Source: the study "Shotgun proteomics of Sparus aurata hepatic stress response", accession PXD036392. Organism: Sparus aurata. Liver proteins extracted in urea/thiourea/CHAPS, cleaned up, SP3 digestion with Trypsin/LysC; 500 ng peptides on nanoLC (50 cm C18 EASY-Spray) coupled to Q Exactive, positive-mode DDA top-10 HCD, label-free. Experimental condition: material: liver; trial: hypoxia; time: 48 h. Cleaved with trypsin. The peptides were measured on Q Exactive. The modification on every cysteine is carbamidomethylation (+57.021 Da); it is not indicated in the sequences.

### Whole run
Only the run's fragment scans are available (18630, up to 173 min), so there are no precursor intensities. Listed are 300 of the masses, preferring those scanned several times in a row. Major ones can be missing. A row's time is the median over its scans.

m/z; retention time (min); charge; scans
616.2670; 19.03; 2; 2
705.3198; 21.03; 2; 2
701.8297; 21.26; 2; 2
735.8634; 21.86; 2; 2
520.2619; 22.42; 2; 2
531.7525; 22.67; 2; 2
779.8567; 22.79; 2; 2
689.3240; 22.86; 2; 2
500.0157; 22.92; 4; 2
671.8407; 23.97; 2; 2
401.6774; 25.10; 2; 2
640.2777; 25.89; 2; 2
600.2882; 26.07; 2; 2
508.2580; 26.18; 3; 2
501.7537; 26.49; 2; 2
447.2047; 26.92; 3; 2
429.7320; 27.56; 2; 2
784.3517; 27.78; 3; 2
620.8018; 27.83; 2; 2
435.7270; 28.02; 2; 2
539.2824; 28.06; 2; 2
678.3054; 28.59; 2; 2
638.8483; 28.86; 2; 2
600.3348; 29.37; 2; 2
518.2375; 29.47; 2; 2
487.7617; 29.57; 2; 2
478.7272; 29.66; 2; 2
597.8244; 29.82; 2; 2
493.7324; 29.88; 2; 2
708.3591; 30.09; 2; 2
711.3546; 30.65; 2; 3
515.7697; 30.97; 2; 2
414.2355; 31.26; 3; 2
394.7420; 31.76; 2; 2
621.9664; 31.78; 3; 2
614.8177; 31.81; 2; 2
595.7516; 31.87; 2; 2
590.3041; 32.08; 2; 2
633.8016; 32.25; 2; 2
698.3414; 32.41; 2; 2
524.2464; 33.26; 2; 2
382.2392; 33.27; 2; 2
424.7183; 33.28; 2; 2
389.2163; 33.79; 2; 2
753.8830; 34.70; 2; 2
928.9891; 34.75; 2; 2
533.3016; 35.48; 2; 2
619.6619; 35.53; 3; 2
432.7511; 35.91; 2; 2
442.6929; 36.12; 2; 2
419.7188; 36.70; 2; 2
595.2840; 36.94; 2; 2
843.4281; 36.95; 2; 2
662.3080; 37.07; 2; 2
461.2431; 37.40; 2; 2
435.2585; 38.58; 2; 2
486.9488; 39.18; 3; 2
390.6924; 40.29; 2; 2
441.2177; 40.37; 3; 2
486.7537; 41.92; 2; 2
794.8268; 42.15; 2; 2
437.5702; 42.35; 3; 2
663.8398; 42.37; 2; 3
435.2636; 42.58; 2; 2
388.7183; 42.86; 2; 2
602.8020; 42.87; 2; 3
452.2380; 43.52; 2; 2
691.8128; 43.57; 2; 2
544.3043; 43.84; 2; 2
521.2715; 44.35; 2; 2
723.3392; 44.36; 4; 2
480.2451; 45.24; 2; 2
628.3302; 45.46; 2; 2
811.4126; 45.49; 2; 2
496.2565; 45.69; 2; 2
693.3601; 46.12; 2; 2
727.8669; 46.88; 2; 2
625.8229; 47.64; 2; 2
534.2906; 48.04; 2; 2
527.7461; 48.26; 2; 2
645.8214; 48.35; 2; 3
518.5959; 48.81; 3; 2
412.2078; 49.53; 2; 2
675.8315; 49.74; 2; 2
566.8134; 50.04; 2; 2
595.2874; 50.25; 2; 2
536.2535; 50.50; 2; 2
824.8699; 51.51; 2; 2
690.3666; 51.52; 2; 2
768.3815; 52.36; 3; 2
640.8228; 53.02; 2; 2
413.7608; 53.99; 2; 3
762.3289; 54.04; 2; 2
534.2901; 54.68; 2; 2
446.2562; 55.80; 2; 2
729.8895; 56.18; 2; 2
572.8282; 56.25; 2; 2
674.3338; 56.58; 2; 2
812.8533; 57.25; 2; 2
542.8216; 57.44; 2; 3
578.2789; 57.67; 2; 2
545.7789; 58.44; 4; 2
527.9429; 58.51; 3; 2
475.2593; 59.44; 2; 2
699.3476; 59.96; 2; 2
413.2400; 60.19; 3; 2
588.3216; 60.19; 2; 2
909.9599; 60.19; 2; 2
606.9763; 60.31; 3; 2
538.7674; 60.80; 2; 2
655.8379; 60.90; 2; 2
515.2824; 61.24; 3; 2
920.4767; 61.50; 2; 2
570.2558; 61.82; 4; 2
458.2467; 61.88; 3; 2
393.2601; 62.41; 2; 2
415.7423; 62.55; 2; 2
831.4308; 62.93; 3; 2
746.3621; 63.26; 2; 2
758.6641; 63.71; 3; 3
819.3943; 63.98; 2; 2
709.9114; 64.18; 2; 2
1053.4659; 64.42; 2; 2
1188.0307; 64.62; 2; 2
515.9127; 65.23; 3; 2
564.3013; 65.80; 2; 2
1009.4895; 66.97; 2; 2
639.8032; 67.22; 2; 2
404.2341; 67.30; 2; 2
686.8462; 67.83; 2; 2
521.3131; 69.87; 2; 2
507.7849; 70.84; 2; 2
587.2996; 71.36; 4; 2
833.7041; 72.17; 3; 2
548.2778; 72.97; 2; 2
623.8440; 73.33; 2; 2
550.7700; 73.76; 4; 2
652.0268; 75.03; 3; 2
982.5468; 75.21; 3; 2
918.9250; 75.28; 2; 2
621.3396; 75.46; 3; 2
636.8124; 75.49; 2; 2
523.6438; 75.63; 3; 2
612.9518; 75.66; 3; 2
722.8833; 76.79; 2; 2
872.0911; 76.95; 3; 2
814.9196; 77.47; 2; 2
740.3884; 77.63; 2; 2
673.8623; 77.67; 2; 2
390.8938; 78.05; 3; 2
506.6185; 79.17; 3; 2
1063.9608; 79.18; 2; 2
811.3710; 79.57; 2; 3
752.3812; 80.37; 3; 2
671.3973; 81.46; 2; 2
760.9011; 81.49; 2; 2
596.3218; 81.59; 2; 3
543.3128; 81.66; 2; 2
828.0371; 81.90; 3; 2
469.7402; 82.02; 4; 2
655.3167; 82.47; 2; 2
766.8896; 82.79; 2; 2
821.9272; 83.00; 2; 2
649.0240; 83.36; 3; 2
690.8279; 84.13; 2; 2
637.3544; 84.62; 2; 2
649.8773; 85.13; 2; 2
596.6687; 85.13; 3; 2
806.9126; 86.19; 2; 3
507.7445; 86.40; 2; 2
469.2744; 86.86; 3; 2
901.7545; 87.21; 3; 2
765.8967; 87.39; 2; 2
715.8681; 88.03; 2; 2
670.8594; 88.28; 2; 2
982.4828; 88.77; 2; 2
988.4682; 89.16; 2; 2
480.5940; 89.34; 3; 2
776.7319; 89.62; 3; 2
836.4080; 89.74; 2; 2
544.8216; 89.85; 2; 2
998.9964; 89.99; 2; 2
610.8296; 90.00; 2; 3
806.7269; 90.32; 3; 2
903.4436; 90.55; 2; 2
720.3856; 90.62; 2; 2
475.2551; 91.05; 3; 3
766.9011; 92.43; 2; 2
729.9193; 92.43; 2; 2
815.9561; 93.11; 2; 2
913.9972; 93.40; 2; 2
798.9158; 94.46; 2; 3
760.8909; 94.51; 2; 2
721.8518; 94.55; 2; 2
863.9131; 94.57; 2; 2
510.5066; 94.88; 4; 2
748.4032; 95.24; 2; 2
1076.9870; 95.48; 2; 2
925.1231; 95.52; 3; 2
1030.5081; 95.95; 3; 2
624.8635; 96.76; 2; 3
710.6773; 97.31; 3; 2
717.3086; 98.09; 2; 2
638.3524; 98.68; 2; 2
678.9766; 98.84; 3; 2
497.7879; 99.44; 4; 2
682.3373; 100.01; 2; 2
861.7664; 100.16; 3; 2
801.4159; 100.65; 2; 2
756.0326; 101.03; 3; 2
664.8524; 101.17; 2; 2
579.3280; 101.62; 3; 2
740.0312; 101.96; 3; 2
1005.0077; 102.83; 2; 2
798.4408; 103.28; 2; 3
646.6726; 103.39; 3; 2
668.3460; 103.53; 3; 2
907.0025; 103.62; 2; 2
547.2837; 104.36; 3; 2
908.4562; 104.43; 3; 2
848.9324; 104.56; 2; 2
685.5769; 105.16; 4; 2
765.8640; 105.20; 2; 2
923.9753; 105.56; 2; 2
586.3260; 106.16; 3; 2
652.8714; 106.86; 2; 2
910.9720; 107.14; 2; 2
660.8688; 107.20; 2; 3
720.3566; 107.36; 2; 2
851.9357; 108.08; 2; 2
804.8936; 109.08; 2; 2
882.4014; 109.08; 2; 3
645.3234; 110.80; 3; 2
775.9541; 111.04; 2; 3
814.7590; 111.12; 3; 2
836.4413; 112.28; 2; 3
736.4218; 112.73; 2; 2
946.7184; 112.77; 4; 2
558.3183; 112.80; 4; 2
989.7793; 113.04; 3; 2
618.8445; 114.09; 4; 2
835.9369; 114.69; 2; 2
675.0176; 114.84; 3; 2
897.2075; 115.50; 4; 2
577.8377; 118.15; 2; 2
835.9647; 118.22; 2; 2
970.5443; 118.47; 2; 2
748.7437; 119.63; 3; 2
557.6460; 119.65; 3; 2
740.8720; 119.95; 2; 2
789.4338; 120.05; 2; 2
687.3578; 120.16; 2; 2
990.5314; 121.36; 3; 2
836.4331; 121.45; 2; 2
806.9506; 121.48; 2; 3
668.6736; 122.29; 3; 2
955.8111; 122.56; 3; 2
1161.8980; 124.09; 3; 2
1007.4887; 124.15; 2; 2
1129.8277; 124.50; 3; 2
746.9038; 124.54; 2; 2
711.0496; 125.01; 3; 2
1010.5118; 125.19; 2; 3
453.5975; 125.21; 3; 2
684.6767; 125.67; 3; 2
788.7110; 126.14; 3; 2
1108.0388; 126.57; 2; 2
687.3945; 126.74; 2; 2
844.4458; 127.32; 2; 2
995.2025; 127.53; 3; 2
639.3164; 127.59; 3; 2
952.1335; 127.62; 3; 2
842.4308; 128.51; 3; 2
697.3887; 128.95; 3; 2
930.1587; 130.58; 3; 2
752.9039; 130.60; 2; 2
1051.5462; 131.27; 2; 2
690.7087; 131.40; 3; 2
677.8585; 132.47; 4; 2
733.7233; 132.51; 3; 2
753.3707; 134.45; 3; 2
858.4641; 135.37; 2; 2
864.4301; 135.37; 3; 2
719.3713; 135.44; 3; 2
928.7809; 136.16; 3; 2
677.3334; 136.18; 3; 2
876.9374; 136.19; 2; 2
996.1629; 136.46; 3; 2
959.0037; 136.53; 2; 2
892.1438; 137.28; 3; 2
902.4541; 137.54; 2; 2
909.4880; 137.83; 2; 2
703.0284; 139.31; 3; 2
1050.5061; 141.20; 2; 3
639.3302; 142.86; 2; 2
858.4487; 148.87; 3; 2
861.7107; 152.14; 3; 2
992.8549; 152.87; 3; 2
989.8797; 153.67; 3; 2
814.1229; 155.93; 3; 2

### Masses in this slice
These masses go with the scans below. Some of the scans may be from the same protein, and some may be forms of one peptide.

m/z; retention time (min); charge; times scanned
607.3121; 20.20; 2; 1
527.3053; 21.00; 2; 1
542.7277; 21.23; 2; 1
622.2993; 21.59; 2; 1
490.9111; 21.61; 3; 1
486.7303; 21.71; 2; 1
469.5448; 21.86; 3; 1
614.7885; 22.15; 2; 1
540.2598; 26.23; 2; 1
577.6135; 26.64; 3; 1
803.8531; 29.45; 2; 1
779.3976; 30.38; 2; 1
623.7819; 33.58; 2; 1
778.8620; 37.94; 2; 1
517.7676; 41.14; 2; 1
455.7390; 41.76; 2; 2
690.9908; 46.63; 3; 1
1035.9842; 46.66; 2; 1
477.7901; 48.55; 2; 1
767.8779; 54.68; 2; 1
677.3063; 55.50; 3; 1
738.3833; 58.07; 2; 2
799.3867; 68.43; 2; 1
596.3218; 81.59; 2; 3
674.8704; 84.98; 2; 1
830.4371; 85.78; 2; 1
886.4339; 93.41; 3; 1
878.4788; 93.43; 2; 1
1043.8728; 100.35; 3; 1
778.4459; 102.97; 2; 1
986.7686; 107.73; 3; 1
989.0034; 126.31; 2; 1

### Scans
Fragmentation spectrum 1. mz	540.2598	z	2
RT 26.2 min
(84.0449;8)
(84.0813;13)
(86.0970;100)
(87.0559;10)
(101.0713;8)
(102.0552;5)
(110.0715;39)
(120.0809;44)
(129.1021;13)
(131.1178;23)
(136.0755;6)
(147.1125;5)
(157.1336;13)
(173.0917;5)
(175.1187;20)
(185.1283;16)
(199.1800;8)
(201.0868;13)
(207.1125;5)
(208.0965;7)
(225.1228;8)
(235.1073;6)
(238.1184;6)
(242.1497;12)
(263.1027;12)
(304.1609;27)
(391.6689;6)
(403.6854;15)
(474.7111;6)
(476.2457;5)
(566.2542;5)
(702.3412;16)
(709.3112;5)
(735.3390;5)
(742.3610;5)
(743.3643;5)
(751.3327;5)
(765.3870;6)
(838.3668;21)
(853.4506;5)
Peak assignments: 175.1187 y1; 304.1609 y2; 566.2542 y4; 751.3327 y6; 838.3668 y7; 242.1497 b2; 474.7111 y8-H2O 2+; 225.1228 b2-NH3; 235.1073 internal FD-CO; 263.1027 internal FD; 84.0449 immonium E-H2O; 86.0970 immonium L/I; 101.0713 immonium Q; 102.0552 immonium E; 120.0809 immonium F
Best match: LQSGQFDER, probability 99%
Protein: Creatine kinase U-type, mitochondrial (CKMT1A, A0A671XXI4)

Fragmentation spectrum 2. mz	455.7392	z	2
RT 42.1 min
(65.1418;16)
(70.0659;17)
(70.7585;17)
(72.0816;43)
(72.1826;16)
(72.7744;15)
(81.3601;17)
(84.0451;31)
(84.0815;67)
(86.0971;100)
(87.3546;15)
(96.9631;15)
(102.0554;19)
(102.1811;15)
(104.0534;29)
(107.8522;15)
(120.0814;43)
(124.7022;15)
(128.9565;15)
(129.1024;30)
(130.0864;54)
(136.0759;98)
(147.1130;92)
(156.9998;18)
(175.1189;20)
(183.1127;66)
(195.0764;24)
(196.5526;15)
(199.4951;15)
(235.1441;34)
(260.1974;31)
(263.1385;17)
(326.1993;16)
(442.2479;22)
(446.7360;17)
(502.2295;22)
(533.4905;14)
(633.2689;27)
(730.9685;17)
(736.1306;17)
Peak assignments: nothing assigned
Best match: no peptide assigned

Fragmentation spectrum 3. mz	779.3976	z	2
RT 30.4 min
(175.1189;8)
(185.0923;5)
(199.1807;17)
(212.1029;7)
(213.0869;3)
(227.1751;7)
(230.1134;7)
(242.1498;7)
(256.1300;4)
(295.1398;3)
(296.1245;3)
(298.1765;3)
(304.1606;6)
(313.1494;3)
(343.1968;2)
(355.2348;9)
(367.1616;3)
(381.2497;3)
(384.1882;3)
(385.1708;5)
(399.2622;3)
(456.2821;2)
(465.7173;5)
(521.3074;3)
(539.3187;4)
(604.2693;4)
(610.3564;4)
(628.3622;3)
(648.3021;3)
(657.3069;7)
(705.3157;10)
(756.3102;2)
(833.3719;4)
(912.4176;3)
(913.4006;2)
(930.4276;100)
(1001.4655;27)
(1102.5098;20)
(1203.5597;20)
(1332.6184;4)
Peak assignments: 175.1189 y1; 304.1606 y2; 604.2693 y6; 705.3157 y7; 833.3719 y8; 930.4276 y9; 465.7173 y9 2+; 1001.4655 y10; 1102.5098 y11; 1203.5597 y12; 227.1751 b2; 355.2348 b3; 456.2821 b4; 628.3622 b6; 912.4176 y9-H2O; 913.4006 y9-NH3; 657.3069 y13-H2O 2+; 539.3187 b5-H2O; 610.3564 b6-H2O; 199.1807 a2; 212.1029 internal QT-H2O; 230.1134 internal QT; 242.1498 internal LQ; 343.1968 internal LQT; 384.1882 internal PQTG
Best match: LLQTTAPQTGGGEER, probability 99%
Protein: Histone deacetylase 10 (hdac10, A0A671YS73)

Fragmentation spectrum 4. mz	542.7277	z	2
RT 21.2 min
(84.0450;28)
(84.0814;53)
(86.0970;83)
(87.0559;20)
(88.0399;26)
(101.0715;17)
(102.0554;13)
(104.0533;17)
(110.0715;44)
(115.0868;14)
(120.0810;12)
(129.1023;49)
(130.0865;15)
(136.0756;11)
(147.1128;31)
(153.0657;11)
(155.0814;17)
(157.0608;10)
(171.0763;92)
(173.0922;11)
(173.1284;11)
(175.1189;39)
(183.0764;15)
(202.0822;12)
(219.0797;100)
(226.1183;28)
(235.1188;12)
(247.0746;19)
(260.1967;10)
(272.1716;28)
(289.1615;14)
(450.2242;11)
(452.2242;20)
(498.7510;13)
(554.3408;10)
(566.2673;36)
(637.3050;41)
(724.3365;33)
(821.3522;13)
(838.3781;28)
Peak assignments: 175.1189 y1; 289.1615 y2; 452.2242 y3; 566.2673 y4; 637.3050 y5; 724.3365 y6; 838.3781 y7; 247.0746 b2; 821.3522 y7-NH3; 88.0399 a1; 219.0797 a2; 87.0559 immonium N; 104.0533 immonium M; 136.0756 immonium Y
Best match: DMNSANYNR, probability 99%
Protein: Microsomal triglyceride transfer protein (MTTP, A0A671WSY9)

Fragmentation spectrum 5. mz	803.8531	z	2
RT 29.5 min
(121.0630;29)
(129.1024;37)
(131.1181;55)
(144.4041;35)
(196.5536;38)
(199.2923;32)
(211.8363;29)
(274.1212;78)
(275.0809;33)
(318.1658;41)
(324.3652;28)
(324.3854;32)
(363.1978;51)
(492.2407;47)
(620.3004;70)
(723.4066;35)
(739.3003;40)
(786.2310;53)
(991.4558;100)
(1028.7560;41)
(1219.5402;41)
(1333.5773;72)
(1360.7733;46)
Peak assignments: 363.1978 y3; 492.2407 y4; 620.3004 y5; 991.4558 y8; 1219.5402 y10; 1333.5773 y11; 274.1212 b2; 275.0809 internal CN
Best match: ICNNNWGQQESTR, probability 99%
Protein: Soluble scavenger receptor cysteine-rich domain-containing protein SSC5D (LOC115573554, A0A671VY82)

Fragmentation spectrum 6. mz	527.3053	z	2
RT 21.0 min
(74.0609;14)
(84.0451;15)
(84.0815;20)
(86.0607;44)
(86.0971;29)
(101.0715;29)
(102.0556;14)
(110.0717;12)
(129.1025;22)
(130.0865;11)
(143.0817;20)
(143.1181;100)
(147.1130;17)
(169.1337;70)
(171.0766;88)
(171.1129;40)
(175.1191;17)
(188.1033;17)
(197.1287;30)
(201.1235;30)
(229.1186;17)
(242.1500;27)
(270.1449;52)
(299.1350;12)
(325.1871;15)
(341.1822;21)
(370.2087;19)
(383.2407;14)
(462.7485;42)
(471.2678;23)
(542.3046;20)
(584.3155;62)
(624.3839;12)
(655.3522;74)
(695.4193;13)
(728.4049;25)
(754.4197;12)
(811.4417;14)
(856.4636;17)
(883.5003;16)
Peak assignments: 147.1130 y1; 383.2407 y3; 624.3839 y5; 695.4193 y6; 883.5003 y8; 171.1129 b2; 129.1025 y1-H2O; 130.0865 y1-NH3; 341.1822 b4-H2O; 143.1181 a2; 74.0609 immonium T; 84.0451 immonium Q-NH3; 84.0815 immonium K-NH3; 86.0971 immonium L/I; 101.0715 immonium Q; 110.0717 immonium H
Best match: AVSTALQHVK, probability 99%
Protein: MICOS complex subunit MIC60 (IMMT, A0A671VUM2)

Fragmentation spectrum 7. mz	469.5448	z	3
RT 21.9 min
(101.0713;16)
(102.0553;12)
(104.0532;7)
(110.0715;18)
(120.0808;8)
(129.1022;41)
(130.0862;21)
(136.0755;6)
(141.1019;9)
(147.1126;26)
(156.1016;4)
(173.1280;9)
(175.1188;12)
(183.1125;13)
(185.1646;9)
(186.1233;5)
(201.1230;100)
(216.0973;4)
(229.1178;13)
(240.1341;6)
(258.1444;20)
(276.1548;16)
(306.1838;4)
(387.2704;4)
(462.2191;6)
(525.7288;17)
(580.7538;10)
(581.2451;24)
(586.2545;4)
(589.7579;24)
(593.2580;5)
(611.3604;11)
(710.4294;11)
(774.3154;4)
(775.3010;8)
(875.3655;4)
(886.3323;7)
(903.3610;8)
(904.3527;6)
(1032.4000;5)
Peak assignments: 147.1126 y1; 276.1548 y2; 462.2191 y4; 593.2580 y5; 525.7288 y9 2+; 589.7579 y10 2+; 229.1178 b2; 129.1022 y1-H2O; 130.0862 y1-NH3; 258.1444 y2-H2O; 580.7538 y10-H2O 2+; 581.2451 y10-NH3 2+; 201.1230 a2; 101.0713 immonium Q; 102.0553 immonium E; 104.0532 immonium M
Best match: DLQGRDEMGEEK, probability 99%
Protein: Myosin, heavy chain 11a, smooth muscle (MYH11, A0A671WGG3)

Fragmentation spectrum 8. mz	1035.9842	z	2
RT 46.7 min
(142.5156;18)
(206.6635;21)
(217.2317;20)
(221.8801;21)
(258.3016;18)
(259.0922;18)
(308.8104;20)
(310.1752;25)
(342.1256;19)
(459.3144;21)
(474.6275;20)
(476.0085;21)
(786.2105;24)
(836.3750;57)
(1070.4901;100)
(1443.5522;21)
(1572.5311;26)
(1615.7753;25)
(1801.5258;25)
Peak assignments: 310.1752 y2; 836.3750 y7; 1070.4901 y9
Best match: AQEETIETVPHPADQDYK, probability 60%
Protein: Poly [ADP-ribose] polymerase (PARP3, A0A671UE98), if the peptide is right

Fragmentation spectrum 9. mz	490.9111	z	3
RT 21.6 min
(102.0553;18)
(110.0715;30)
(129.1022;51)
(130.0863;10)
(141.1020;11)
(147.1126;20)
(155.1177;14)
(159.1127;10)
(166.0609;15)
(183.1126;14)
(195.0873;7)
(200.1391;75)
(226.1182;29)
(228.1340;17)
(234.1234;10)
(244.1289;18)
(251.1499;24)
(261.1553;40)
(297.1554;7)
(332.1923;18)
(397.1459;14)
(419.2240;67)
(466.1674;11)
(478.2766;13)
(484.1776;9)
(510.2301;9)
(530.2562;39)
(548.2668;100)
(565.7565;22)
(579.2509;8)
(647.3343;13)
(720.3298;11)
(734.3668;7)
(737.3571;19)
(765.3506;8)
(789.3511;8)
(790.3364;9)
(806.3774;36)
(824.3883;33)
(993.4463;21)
Peak assignments: 147.1126 y1; 261.1553 y2; 332.1923 y3; 419.2240 y4; 548.2668 y5; 647.3343 y6; 734.3668 y7; 993.4463 y10; 565.7565 y11 2+; 228.1340 b2; 478.2766 b4; 737.3571 b7; 824.3883 b8; 129.1022 y1-H2O; 130.0863 y1-NH3; 244.1289 y2-NH3; 530.2562 y5-H2O; 720.3298 b7-NH3; 806.3774 b8-H2O; 200.1391 a2; 195.0873 internal HG; 251.1499 internal IH; 397.1459 internal HGSD; 102.0553 immonium E; 110.0715 immonium H
Best match: NIIHGSDSVESANK, probability 99%
Protein: Nucleoside diphosphate kinase (LOC115571334, A0A671VSM6)

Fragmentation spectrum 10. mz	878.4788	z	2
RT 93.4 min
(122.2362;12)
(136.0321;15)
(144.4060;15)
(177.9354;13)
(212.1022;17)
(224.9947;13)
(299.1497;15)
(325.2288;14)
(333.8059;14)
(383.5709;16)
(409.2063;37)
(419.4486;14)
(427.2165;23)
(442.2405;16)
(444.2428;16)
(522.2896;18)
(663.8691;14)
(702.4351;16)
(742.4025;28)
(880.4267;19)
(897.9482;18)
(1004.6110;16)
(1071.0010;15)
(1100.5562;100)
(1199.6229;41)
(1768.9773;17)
Peak assignments: 742.4025 y8; 1100.5562 y12; 1199.6229 y13; 444.2428 b4; 212.1022 b2-H2O; 427.2165 b4-NH3
Best match: QTLTLVGTEAGPLEAAGK, probability 60%
Protein: Microsomal triglyceride transfer protein (MTTP, A0A671WSY9), if the peptide is right

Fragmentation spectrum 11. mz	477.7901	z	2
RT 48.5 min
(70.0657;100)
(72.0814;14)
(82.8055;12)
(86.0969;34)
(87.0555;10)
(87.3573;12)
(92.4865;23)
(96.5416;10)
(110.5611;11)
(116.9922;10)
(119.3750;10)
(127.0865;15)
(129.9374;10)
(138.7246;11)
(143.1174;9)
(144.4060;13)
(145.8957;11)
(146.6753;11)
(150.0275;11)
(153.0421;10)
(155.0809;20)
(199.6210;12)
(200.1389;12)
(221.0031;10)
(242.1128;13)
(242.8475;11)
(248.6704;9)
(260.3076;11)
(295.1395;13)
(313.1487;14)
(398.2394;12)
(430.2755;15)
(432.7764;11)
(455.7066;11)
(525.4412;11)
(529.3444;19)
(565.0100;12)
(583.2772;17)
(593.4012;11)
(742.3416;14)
Peak assignments: 430.2755 y4; 529.3444 y5; 155.0809 b2; 242.1128 b3; 313.1487 b4; 295.1395 b4-H2O; 127.0865 a2; 70.0657 immonium P; 72.0814 immonium V; 86.0969 immonium L/I
Best match: PGSALVLAAR, probability 99%
Protein: Sepiapterin reductase (SPR, A0A671YBV4)

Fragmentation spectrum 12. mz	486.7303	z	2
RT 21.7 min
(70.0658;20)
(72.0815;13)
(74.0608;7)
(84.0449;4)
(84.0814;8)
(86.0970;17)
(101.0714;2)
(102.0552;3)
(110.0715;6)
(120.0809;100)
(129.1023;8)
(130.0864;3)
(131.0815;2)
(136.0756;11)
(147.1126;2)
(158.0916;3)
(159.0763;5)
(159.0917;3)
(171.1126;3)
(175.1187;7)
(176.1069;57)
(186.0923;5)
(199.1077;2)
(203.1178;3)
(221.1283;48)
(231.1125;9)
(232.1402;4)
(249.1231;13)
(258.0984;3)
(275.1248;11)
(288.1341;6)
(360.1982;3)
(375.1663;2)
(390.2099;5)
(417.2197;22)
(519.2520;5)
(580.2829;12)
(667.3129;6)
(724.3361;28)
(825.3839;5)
Peak assignments: 175.1187 y1; 232.1402 y2; 360.1982 y3; 417.2197 y4; 580.2829 y5; 667.3129 y6; 724.3361 y7; 825.3839 y8; 249.1231 b2; 158.0916 y1-NH3; 231.1125 b2-H2O; 288.1341 b3-H2O; 375.1663 b4-H2O; 221.1283 a2; 131.0815 internal TG-CO; 159.0763 internal TG; 74.0608 immonium T; 84.0449 immonium Q-NH3; 101.0714 immonium Q; 120.0809 immonium F; 136.0756 immonium Y
Best match: FTGSYGQGR, probability 99%
Protein: Soluble scavenger receptor cysteine-rich domain-containing protein SSC5D (LOC115573554, A0A671VY82)

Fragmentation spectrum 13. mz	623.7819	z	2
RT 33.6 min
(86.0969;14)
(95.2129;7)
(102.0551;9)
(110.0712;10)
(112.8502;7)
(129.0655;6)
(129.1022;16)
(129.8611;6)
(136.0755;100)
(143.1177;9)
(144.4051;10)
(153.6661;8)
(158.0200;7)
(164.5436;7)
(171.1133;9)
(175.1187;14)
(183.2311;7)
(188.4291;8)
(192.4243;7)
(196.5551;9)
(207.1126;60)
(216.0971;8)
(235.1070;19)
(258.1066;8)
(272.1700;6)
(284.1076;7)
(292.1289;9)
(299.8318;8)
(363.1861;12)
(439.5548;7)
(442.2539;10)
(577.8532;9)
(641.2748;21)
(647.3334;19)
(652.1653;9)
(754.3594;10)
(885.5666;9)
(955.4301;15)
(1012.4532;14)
Peak assignments: 363.1861 y3; 641.2748 y5; 754.3594 y6; 955.4301 y8; 1012.4532 y9; 235.1070 b2; 292.1289 b3; 129.1022 y1-H2O; 207.1126 a2; 86.0969 immonium L/I; 102.0551 immonium E; 136.0755 immonium Y
Best match: AYGSNIDYSEK, probability 99%
Protein: Sodium/potassium-transporting ATPase subunit beta (ATP1B1, A0A671UZW6)

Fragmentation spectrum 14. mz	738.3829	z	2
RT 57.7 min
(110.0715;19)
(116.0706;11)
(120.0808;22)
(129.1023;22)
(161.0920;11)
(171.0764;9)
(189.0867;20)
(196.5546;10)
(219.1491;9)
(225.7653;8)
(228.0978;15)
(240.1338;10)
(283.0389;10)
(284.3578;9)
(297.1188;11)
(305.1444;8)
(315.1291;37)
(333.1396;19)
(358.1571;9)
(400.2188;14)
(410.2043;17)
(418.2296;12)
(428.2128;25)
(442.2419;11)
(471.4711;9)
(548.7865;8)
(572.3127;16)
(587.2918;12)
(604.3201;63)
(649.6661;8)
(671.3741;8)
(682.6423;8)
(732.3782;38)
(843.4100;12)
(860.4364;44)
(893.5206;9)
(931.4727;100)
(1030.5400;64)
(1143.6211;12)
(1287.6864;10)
Peak assignments: 604.3201 y6; 732.3782 y7; 860.4364 y8; 931.4727 y9; 1030.5400 y10; 1143.6211 y11; 572.3127 y11 2+; 1287.6864 y13; 189.0867 b2; 333.1396 b4; 587.2918 y6-NH3; 843.4100 y8-NH3; 171.0764 b2-H2O; 228.0978 b3-H2O; 315.1291 b4-H2O; 428.2128 b5-H2O; 161.0920 a2; 305.1444 a4; 120.0808 immonium F
Best match: STGSIVAQQPFGGAR, probability 99%
Protein: L-glutamate gamma-semialdehyde dehydrogenase (ALDH4A1, A0A671VPN3)

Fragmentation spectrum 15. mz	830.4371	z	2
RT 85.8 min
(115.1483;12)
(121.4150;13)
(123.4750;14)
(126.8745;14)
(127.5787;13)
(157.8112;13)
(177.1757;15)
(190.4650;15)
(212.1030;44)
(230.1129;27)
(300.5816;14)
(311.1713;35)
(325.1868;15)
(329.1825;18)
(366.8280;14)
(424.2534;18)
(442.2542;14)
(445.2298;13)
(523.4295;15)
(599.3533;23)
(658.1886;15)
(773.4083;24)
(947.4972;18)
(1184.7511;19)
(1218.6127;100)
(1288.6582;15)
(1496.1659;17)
Peak assignments: 599.3533 y6; 1218.6127 y12; 230.1129 b3; 329.1825 b4; 947.4972 b10; 212.1030 b3-H2O; 311.1713 b4-H2O; 424.2534 b5-H2O
Best match: GATVLPSSFSNPALGNK, probability 90%
Protein: Oxysterol-binding protein (OSBP, A0A671YCF2)

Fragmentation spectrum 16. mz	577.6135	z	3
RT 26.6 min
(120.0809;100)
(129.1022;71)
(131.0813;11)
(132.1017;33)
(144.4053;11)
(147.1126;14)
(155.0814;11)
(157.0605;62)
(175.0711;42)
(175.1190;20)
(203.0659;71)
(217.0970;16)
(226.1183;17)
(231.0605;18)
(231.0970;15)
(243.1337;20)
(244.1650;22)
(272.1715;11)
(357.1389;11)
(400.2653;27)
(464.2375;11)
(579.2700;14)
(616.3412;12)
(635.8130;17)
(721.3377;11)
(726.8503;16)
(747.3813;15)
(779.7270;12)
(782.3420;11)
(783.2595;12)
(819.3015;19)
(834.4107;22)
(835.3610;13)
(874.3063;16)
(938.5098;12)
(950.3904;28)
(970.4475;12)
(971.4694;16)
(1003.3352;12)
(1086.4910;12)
Peak assignments: 175.1190 y1; 272.1715 y2; 400.2653 y3; 616.3412 y5; 747.3813 y6; 834.4107 y7; 971.4694 y8; 1086.4910 y9; 579.2700 y10 2+; 635.8130 y11 2+; 726.8503 y13-NH3 2+; 120.0809 immonium F
Best match: FNQALADHSMTDKPR, probability 99%
Protein: SRP receptor subunit alpha (SRPRA, A0A671V717)

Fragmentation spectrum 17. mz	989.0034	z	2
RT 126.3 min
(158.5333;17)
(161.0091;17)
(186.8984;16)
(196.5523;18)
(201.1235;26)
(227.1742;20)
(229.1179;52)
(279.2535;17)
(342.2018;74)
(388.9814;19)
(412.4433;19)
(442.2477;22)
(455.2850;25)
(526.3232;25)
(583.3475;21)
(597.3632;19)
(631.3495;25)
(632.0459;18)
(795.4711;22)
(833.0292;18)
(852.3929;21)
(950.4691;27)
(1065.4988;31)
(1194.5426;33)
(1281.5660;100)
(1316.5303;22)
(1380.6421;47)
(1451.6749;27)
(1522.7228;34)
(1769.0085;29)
Peak assignments: 631.3495 y5; 950.4691 y8; 1065.4988 y9; 1194.5426 y10; 1281.5660 y11; 1380.6421 y12; 1451.6749 y13; 1522.7228 y14; 229.1179 b2; 342.2018 b3; 455.2850 b4; 526.3232 b5; 597.3632 b6; 201.1235 a2; 227.1742 internal IL
Best match: DILLAAVSEDSTMTQINR, probability 99%
Protein: Dolichyl-diphosphooligosaccharide--protein glycosyltransferase subunit 2 (RPN2, A0A671Z421)

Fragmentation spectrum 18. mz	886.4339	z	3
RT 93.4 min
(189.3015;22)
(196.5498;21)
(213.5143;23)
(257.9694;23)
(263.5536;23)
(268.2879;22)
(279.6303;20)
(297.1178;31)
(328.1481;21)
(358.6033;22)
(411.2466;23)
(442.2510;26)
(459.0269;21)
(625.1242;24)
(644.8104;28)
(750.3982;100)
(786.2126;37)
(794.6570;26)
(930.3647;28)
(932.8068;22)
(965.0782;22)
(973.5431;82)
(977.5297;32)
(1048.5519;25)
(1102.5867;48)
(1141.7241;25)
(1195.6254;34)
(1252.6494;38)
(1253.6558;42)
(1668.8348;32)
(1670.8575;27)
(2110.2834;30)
Peak assignments: 411.2466 y3; 750.3982 y6; 977.5297 y8; 1048.5519 y9; 1195.6254 y10; 1252.6494 y11; 1668.8348 y15; 297.1178 b3-NH3; 328.1481 internal PET; 1253.6558 y11 isotope
Best match: QGQFSNPETPGYVGFANLPNQVHR, probability 90%
Protein: Septin (SEPTIN2, A0A671XN93)

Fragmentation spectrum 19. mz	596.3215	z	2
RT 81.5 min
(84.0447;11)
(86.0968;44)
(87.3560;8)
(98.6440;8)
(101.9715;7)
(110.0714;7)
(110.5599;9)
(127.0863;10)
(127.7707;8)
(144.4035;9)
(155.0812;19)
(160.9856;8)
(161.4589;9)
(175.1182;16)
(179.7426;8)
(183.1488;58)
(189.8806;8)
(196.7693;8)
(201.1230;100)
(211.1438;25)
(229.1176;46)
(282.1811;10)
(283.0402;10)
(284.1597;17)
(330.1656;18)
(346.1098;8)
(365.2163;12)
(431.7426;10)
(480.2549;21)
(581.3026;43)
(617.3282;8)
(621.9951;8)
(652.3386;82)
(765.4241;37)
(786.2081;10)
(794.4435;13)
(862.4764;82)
Peak assignments: 175.1182 y1; 480.2549 y4; 581.3026 y5; 652.3386 y6; 765.4241 y7; 862.4764 y8; 431.7426 y8 2+; 229.1176 b2; 330.1656 b3; 201.1230 a2; 183.1488 internal PL-CO; 211.1438 internal PL; 282.1811 internal PLA; 617.3282 internal PLATAY; 86.0968 immonium L/I
Best match: DLTPLATAYAR, probability 99%
Protein: Bifunctional purine biosynthesis protein ATIC (ATIC, A0A671WYC6)

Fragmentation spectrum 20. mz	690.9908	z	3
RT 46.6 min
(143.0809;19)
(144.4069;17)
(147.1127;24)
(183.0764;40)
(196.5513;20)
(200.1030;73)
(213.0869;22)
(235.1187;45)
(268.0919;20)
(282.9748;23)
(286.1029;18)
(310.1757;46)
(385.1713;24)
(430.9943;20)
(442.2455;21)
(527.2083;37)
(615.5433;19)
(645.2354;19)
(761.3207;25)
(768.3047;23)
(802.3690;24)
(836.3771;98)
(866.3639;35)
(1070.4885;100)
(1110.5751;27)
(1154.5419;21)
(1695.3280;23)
Peak assignments: 147.1127 y1; 310.1757 y2; 836.3771 y7; 1070.4885 y9; 200.1030 b2; 183.0764 b2-NH3; 235.1187 internal PH; 527.2083 internal PADQD
Best match: AQEETIETVPHPADQDYK, probability 90%
Protein: Poly [ADP-ribose] polymerase (PARP3, A0A671UE98)

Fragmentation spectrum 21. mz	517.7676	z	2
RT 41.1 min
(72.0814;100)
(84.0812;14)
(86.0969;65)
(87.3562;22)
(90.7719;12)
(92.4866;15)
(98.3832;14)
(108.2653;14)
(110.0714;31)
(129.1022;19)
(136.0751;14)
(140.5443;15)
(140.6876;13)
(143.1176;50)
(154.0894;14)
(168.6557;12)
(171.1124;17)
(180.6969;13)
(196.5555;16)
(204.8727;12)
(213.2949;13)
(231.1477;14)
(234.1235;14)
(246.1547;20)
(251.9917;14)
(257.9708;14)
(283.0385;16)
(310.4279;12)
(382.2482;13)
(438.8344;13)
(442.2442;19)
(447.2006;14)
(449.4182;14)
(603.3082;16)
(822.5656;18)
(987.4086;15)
Peak assignments: 246.1547 y2; 603.3082 y5; 171.1124 b2; 143.1176 a2; 72.0814 immonium V
Best match: VANFEVEAR, probability 90%
Protein: Copine-3 (CPNE3, A0A671Z1F3)

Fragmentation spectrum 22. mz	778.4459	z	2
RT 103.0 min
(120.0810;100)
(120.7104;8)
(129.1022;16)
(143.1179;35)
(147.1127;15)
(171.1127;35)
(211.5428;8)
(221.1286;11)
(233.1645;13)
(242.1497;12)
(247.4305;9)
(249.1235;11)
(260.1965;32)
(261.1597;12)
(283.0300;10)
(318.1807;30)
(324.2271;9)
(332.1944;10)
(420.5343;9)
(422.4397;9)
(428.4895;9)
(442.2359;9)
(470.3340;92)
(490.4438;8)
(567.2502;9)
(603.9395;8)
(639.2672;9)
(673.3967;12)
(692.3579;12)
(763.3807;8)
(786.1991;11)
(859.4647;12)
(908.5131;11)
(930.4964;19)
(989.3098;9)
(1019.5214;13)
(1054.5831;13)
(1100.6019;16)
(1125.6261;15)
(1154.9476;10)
Peak assignments: 147.1127 y1; 260.1965 y2; 470.3340 y4; 1054.5831 y9; 1125.6261 y10; 171.1127 b2; 318.1807 b3; 129.1022 y1-H2O; 908.5131 y8-NH3; 143.1179 a2; 233.1645 internal FL-CO; 261.1597 internal FL; 324.2271 internal PIL; 332.1944 internal FLA; 120.0810 immonium F
Best match: AVFLAEQNNVPILK, probability 99%
Protein: Sodium/potassium-transporting ATPase subunit alpha (ATP1A1, A0A671YXN3)

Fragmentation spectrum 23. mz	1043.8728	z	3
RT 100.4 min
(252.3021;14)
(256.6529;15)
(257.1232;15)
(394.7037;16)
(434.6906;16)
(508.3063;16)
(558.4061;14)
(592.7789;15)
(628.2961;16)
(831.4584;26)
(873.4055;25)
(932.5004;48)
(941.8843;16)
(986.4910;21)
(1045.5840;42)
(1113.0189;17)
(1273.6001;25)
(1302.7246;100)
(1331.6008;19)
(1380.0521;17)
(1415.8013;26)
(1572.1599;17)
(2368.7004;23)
Peak assignments: 831.4584 y7; 932.5004 y8; 1045.5840 y9; 1302.7246 y12; 1415.8013 y13; 873.4055 b9; 986.4910 b10; 1273.6001 b13; 592.7789 b12-H2O 2+; 628.2961 b13-H2O 2+; 257.1232 internal QQ
Best match: KGTNAESGQLDTAGQQQLGSILTSQQEVLK, probability 90%
Protein: Lectin, mannose-binding, 1 (LMAN1, A0A671VHL7)

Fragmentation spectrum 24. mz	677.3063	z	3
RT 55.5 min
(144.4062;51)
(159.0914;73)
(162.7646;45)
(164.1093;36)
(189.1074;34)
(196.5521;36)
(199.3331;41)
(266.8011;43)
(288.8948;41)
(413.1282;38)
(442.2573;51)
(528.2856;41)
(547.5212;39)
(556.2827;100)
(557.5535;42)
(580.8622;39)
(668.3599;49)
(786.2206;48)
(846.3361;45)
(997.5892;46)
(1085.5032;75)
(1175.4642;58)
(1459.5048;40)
Peak assignments: 846.3361 y7; 1175.4642 y10; 556.2827 b5; 1085.5032 b9; 528.2856 a5; 159.0914 immonium W
Best match: GRDQVWLDDVECSGHEK, probability 90%
Protein: Soluble scavenger receptor cysteine-rich domain-containing protein SSC5D (LOC115573554, A0A671VY82)

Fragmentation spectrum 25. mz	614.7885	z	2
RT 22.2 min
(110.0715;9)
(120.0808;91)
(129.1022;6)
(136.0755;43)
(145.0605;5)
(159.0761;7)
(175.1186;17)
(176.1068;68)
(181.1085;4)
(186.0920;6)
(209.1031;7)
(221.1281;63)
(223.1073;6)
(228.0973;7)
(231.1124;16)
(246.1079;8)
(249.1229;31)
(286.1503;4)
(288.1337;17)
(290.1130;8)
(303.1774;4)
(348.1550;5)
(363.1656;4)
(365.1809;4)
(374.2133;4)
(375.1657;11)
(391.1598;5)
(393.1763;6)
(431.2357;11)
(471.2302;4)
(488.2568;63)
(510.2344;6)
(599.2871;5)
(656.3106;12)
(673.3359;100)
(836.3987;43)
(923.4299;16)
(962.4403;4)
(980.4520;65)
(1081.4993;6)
Peak assignments: 175.1186 y1; 303.1774 y2; 374.2133 y3; 431.2357 y4; 488.2568 y5; 673.3359 y7; 836.3987 y8; 923.4299 y9; 980.4520 y10; 1081.4993 y11; 249.1229 b2; 393.1763 b4; 286.1503 y2-NH3; 471.2302 y5-NH3; 599.2871 y6-NH3; 656.3106 y7-NH3; 962.4403 y10-H2O; 231.1124 b2-H2O; 288.1337 b3-H2O; 375.1657 b4-H2O; 221.1281 a2; 365.1809 a4; 145.0605 internal GS; 159.0761 internal TG; 228.0973 internal TGS-H2O; 246.1079 internal TGS; 120.0808 immonium F; 136.0755 immonium Y
Best match: FTGSYGQGGAQR, probability 99%
Protein: a variant or close relative of Soluble scavenger receptor cysteine-rich domain-containing protein SSC5D (LOC115573554, A0A671VY82)

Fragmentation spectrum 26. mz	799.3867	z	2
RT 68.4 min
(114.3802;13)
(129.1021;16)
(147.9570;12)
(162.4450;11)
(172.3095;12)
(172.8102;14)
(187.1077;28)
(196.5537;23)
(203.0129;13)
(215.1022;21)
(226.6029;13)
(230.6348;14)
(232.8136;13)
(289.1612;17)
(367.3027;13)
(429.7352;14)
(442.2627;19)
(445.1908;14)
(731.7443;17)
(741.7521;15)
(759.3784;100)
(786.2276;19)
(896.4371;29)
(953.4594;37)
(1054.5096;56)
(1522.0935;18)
Peak assignments: 289.1612 y3; 759.3784 y7; 896.4371 y8; 953.4594 y9; 1054.5096 y10; 215.1022 b2; 187.1077 a2
Best match: DVSELTGHPEMLGGR, probability 90%
Protein: Bifunctional purine biosynthesis protein ATIC (ATIC, A0A671WYC6)

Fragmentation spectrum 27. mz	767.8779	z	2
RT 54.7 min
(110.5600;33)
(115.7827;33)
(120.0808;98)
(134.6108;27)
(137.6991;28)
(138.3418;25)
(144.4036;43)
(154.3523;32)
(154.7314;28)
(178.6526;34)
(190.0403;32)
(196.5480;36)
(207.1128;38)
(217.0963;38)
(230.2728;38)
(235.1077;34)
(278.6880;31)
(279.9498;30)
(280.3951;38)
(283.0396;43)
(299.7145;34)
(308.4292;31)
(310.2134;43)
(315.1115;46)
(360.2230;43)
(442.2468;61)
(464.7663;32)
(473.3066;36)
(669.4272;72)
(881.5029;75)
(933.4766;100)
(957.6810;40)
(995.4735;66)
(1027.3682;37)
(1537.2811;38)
Peak assignments: 360.2230 y3; 473.3066 y4; 669.4272 y6; 881.5029 y8; 235.1077 b2; 217.0963 b2-H2O; 207.1128 a2; 310.2134 internal PVI; 120.0808 immonium F
Best match: FSSSEDPDPVIVNK via the M+1 peak, probability 90%
Protein: Histone deacetylase 10 (hdac10, A0A671YS73)

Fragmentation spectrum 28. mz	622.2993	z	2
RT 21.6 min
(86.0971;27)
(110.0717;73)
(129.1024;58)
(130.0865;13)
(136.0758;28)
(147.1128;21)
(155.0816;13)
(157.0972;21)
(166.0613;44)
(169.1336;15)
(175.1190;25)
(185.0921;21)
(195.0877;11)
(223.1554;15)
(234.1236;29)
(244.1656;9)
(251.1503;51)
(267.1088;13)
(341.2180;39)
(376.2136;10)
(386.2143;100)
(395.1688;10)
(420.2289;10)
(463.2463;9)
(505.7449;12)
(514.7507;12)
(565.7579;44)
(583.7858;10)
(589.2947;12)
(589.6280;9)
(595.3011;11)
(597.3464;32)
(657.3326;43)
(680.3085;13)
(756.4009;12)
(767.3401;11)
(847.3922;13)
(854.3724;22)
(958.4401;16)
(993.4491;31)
Compared with scan 9, this peptide measures about 227.13 Da lighter. The peaks in common include scan 9's y1, y10 and y11 2+. Moved by the same mass: scan 9's b4 to 251.1503 (b2 here).
Peak assignments: 147.1128 y1; 993.4491 y10; 565.7579 y11 2+; 251.1503 b2; 129.1024 y1-H2O; 130.0865 y1-NH3; 223.1554 a2; 86.0971 immonium L/I; 110.0717 immonium H
Best match: IHGSDSVESANK, probability 80%
Protein: Nucleoside diphosphate kinase (LOC115571334, A0A671VSM6), if the peptide is right

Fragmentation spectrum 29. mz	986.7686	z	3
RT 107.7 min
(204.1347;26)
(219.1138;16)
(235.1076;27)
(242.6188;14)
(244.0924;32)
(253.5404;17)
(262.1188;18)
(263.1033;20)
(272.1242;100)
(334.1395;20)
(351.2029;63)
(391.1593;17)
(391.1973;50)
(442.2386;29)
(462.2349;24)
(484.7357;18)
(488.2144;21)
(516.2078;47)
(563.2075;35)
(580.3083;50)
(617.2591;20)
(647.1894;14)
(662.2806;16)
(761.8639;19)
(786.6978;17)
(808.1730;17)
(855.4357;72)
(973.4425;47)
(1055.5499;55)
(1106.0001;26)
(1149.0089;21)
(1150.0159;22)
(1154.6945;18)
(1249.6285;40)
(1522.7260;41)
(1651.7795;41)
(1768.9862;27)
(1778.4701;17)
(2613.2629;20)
Peak assignments: 204.1347 y2; 351.2029 y3; 580.3083 y5; 855.4357 y7; 1055.5499 y9; 1249.6285 y11; 1522.7260 y14; 761.8639 y14 2+; 1651.7795 y15; 973.4425 y17 2+; 1149.0089 y20 2+; 272.1242 b3; 662.2806 b6; 462.2349 y4-NH3; 516.2078 b5-NH3; 235.1076 internal DF-CO; 244.0924 internal NE; 262.1188 internal FN; 263.1033 internal DF; 391.1593 internal FNE
Best match: VGDFNESTYYMEGDTGHTVFQTQFGK, probability 90%
Protein: Beta-ureidopropionase (UPB1, A0A671XIF1)

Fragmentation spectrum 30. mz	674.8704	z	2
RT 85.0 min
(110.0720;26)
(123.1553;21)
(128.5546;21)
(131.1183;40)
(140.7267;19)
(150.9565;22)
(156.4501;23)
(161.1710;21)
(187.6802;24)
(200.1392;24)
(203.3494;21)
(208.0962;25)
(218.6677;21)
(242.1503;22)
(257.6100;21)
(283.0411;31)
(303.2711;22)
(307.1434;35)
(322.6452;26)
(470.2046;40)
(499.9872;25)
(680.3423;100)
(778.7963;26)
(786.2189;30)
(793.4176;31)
Peak assignments: 307.1434 y2; 470.2046 y3; 680.3423 y5; 793.4176 y6; 242.1503 b2
Best match: LQSNLIPIYCK, probability 99%
Protein: Sodium/potassium-transporting ATPase subunit beta (ATP1B1, A0A671UZW6)

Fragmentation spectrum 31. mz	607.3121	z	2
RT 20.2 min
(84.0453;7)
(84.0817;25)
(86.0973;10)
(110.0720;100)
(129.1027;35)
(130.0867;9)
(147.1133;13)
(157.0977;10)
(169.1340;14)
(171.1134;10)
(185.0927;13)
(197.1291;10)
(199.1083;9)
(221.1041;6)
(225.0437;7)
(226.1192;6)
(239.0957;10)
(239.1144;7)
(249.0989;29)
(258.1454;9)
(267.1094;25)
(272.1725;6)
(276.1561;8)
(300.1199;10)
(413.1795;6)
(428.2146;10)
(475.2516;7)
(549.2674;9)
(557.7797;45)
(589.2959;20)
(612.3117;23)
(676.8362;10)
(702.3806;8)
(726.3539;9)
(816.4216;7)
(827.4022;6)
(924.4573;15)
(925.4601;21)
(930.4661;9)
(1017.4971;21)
Peak assignments: 147.1133 y1; 276.1561 y2; 475.2516 y4; 589.2959 y5; 702.3806 y6; 816.4216 y7; 930.4661 y8; 1017.4971 y9; 557.7797 y10 2+; 197.1291 b2; 129.1027 y1-H2O; 130.0867 y1-NH3; 258.1454 y2-H2O; 549.2674 y10-NH3 2+; 169.1340 a2; 413.1795 internal PSNN; 84.0453 immonium E-H2O; 84.0817 immonium K-NH3; 86.0973 immonium L/I
Best match: VPSNNINAQEK, probability 99%
Protein: La ribonucleoprotein 1B (larp1b, A0A671XEP1)

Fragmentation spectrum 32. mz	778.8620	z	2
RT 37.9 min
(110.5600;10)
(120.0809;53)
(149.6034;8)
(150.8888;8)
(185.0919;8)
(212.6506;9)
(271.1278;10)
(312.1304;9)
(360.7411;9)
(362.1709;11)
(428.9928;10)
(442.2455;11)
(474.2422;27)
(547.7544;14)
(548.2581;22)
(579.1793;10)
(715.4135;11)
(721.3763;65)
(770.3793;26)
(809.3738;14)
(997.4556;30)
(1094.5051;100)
Peak assignments: 809.3738 y8; 997.4556 y10; 1094.5051 y11; 547.7544 y11 2+; 362.1709 b3; 185.0919 internal PS; 120.0809 immonium F
Best match: VDFTPSTSTSTSGNR, probability 90%
Protein: Coagulation factor IX (f9b, A0A671VI56)

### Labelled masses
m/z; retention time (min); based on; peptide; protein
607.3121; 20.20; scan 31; VPSNNINAQEK; larp1b
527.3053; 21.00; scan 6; AVSTALQHVK; IMMT
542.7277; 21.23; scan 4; DMNSANYNR; MTTP
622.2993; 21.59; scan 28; IHGSDSVESANK (uncertain); Nucleoside diphosphate kinase (A0A671VSM6), if the peptide is right
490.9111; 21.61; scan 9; NIIHGSDSVESANK; Nucleoside diphosphate kinase (A0A671VSM6)
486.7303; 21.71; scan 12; FTGSYGQGR; Soluble scavenger receptor cysteine-rich domain-containing protein SSC5D (A0A671VY82)
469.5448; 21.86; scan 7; DLQGRDEMGEEK; MYH11
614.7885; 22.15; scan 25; FTGSYGQGGAQR; a variant or close relative of Soluble scavenger receptor cysteine-rich domain-containing protein SSC5D (A0A671VY82)
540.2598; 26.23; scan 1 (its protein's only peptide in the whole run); LQSGQFDER; CKMT1A (rests on one peptide)
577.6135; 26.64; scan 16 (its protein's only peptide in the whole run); FNQALADHSMTDKPR; SRPRA (rests on one peptide)
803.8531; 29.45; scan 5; ICNNNWGQQESTR; Soluble scavenger receptor cysteine-rich domain-containing protein SSC5D (A0A671VY82)
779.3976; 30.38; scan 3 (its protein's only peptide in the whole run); LLQTTAPQTGGGEER; hdac10 (rests on one peptide)
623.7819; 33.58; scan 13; AYGSNIDYSEK; ATP1B1
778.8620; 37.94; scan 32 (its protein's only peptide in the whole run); VDFTPSTSTSTSGNR; f9b (rests on one peptide)
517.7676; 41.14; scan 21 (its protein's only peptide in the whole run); VANFEVEAR; CPNE3 (rests on one peptide)
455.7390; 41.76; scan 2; unlabelled; -
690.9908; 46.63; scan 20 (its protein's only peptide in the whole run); AQEETIETVPHPADQDYK; PARP3 (rests on one peptide)
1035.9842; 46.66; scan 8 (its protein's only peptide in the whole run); AQEETIETVPHPADQDYK (uncertain); PARP3, if the peptide is right (rests on one peptide)
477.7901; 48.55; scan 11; PGSALVLAAR; SPR
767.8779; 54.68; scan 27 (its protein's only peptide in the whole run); FSSSEDPDPVIVNK via the M+1 peak; hdac10 (rests on one peptide)
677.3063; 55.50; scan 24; GRDQVWLDDVECSGHEK; Soluble scavenger receptor cysteine-rich domain-containing protein SSC5D (A0A671VY82)
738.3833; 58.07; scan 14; STGSIVAQQPFGGAR; ALDH4A1
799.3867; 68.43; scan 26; DVSELTGHPEMLGGR; ATIC
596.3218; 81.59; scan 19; DLTPLATAYAR; ATIC
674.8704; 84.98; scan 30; LQSNLIPIYCK; ATP1B1
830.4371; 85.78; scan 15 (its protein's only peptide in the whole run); GATVLPSSFSNPALGNK; OSBP (rests on one peptide)
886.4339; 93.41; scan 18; QGQFSNPETPGYVGFANLPNQVHR; SEPTIN2
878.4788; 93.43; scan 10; QTLTLVGTEAGPLEAAGK (uncertain); MTTP, if the peptide is right
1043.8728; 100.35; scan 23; KGTNAESGQLDTAGQQQLGSILTSQQEVLK; LMAN1
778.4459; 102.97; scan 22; AVFLAEQNNVPILK; ATP1A1
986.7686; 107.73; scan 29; VGDFNESTYYMEGDTGHTVFQTQFGK; UPB1
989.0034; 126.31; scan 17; DILLAAVSEDSTMTQINR; RPN2

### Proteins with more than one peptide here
- Scans 3 and 27: 2 peptides of Histone deacetylase 10 (hdac10, A0A671YS73). These scans cover residues 428-441 and 660-674 of its 674 residues.
- Scans 5, 12, 24 and 25: 4 peptides of Soluble scavenger receptor cysteine-rich domain-containing protein SSC5D (LOC115573554, A0A671VY82) or of its close relatives.
- Scans 13 and 30: 2 peptides of Sodium/potassium-transporting ATPase subunit beta (ATP1B1, A0A671UZW6). These scans cover residues 204-214 and 276-286 of its 301 residues.
- Scans 19 and 26: 2 peptides of Bifunctional purine biosynthesis protein ATIC (ATIC, A0A671WYC6). These scans cover residues 50-64 and 295-305 of its 591 residues.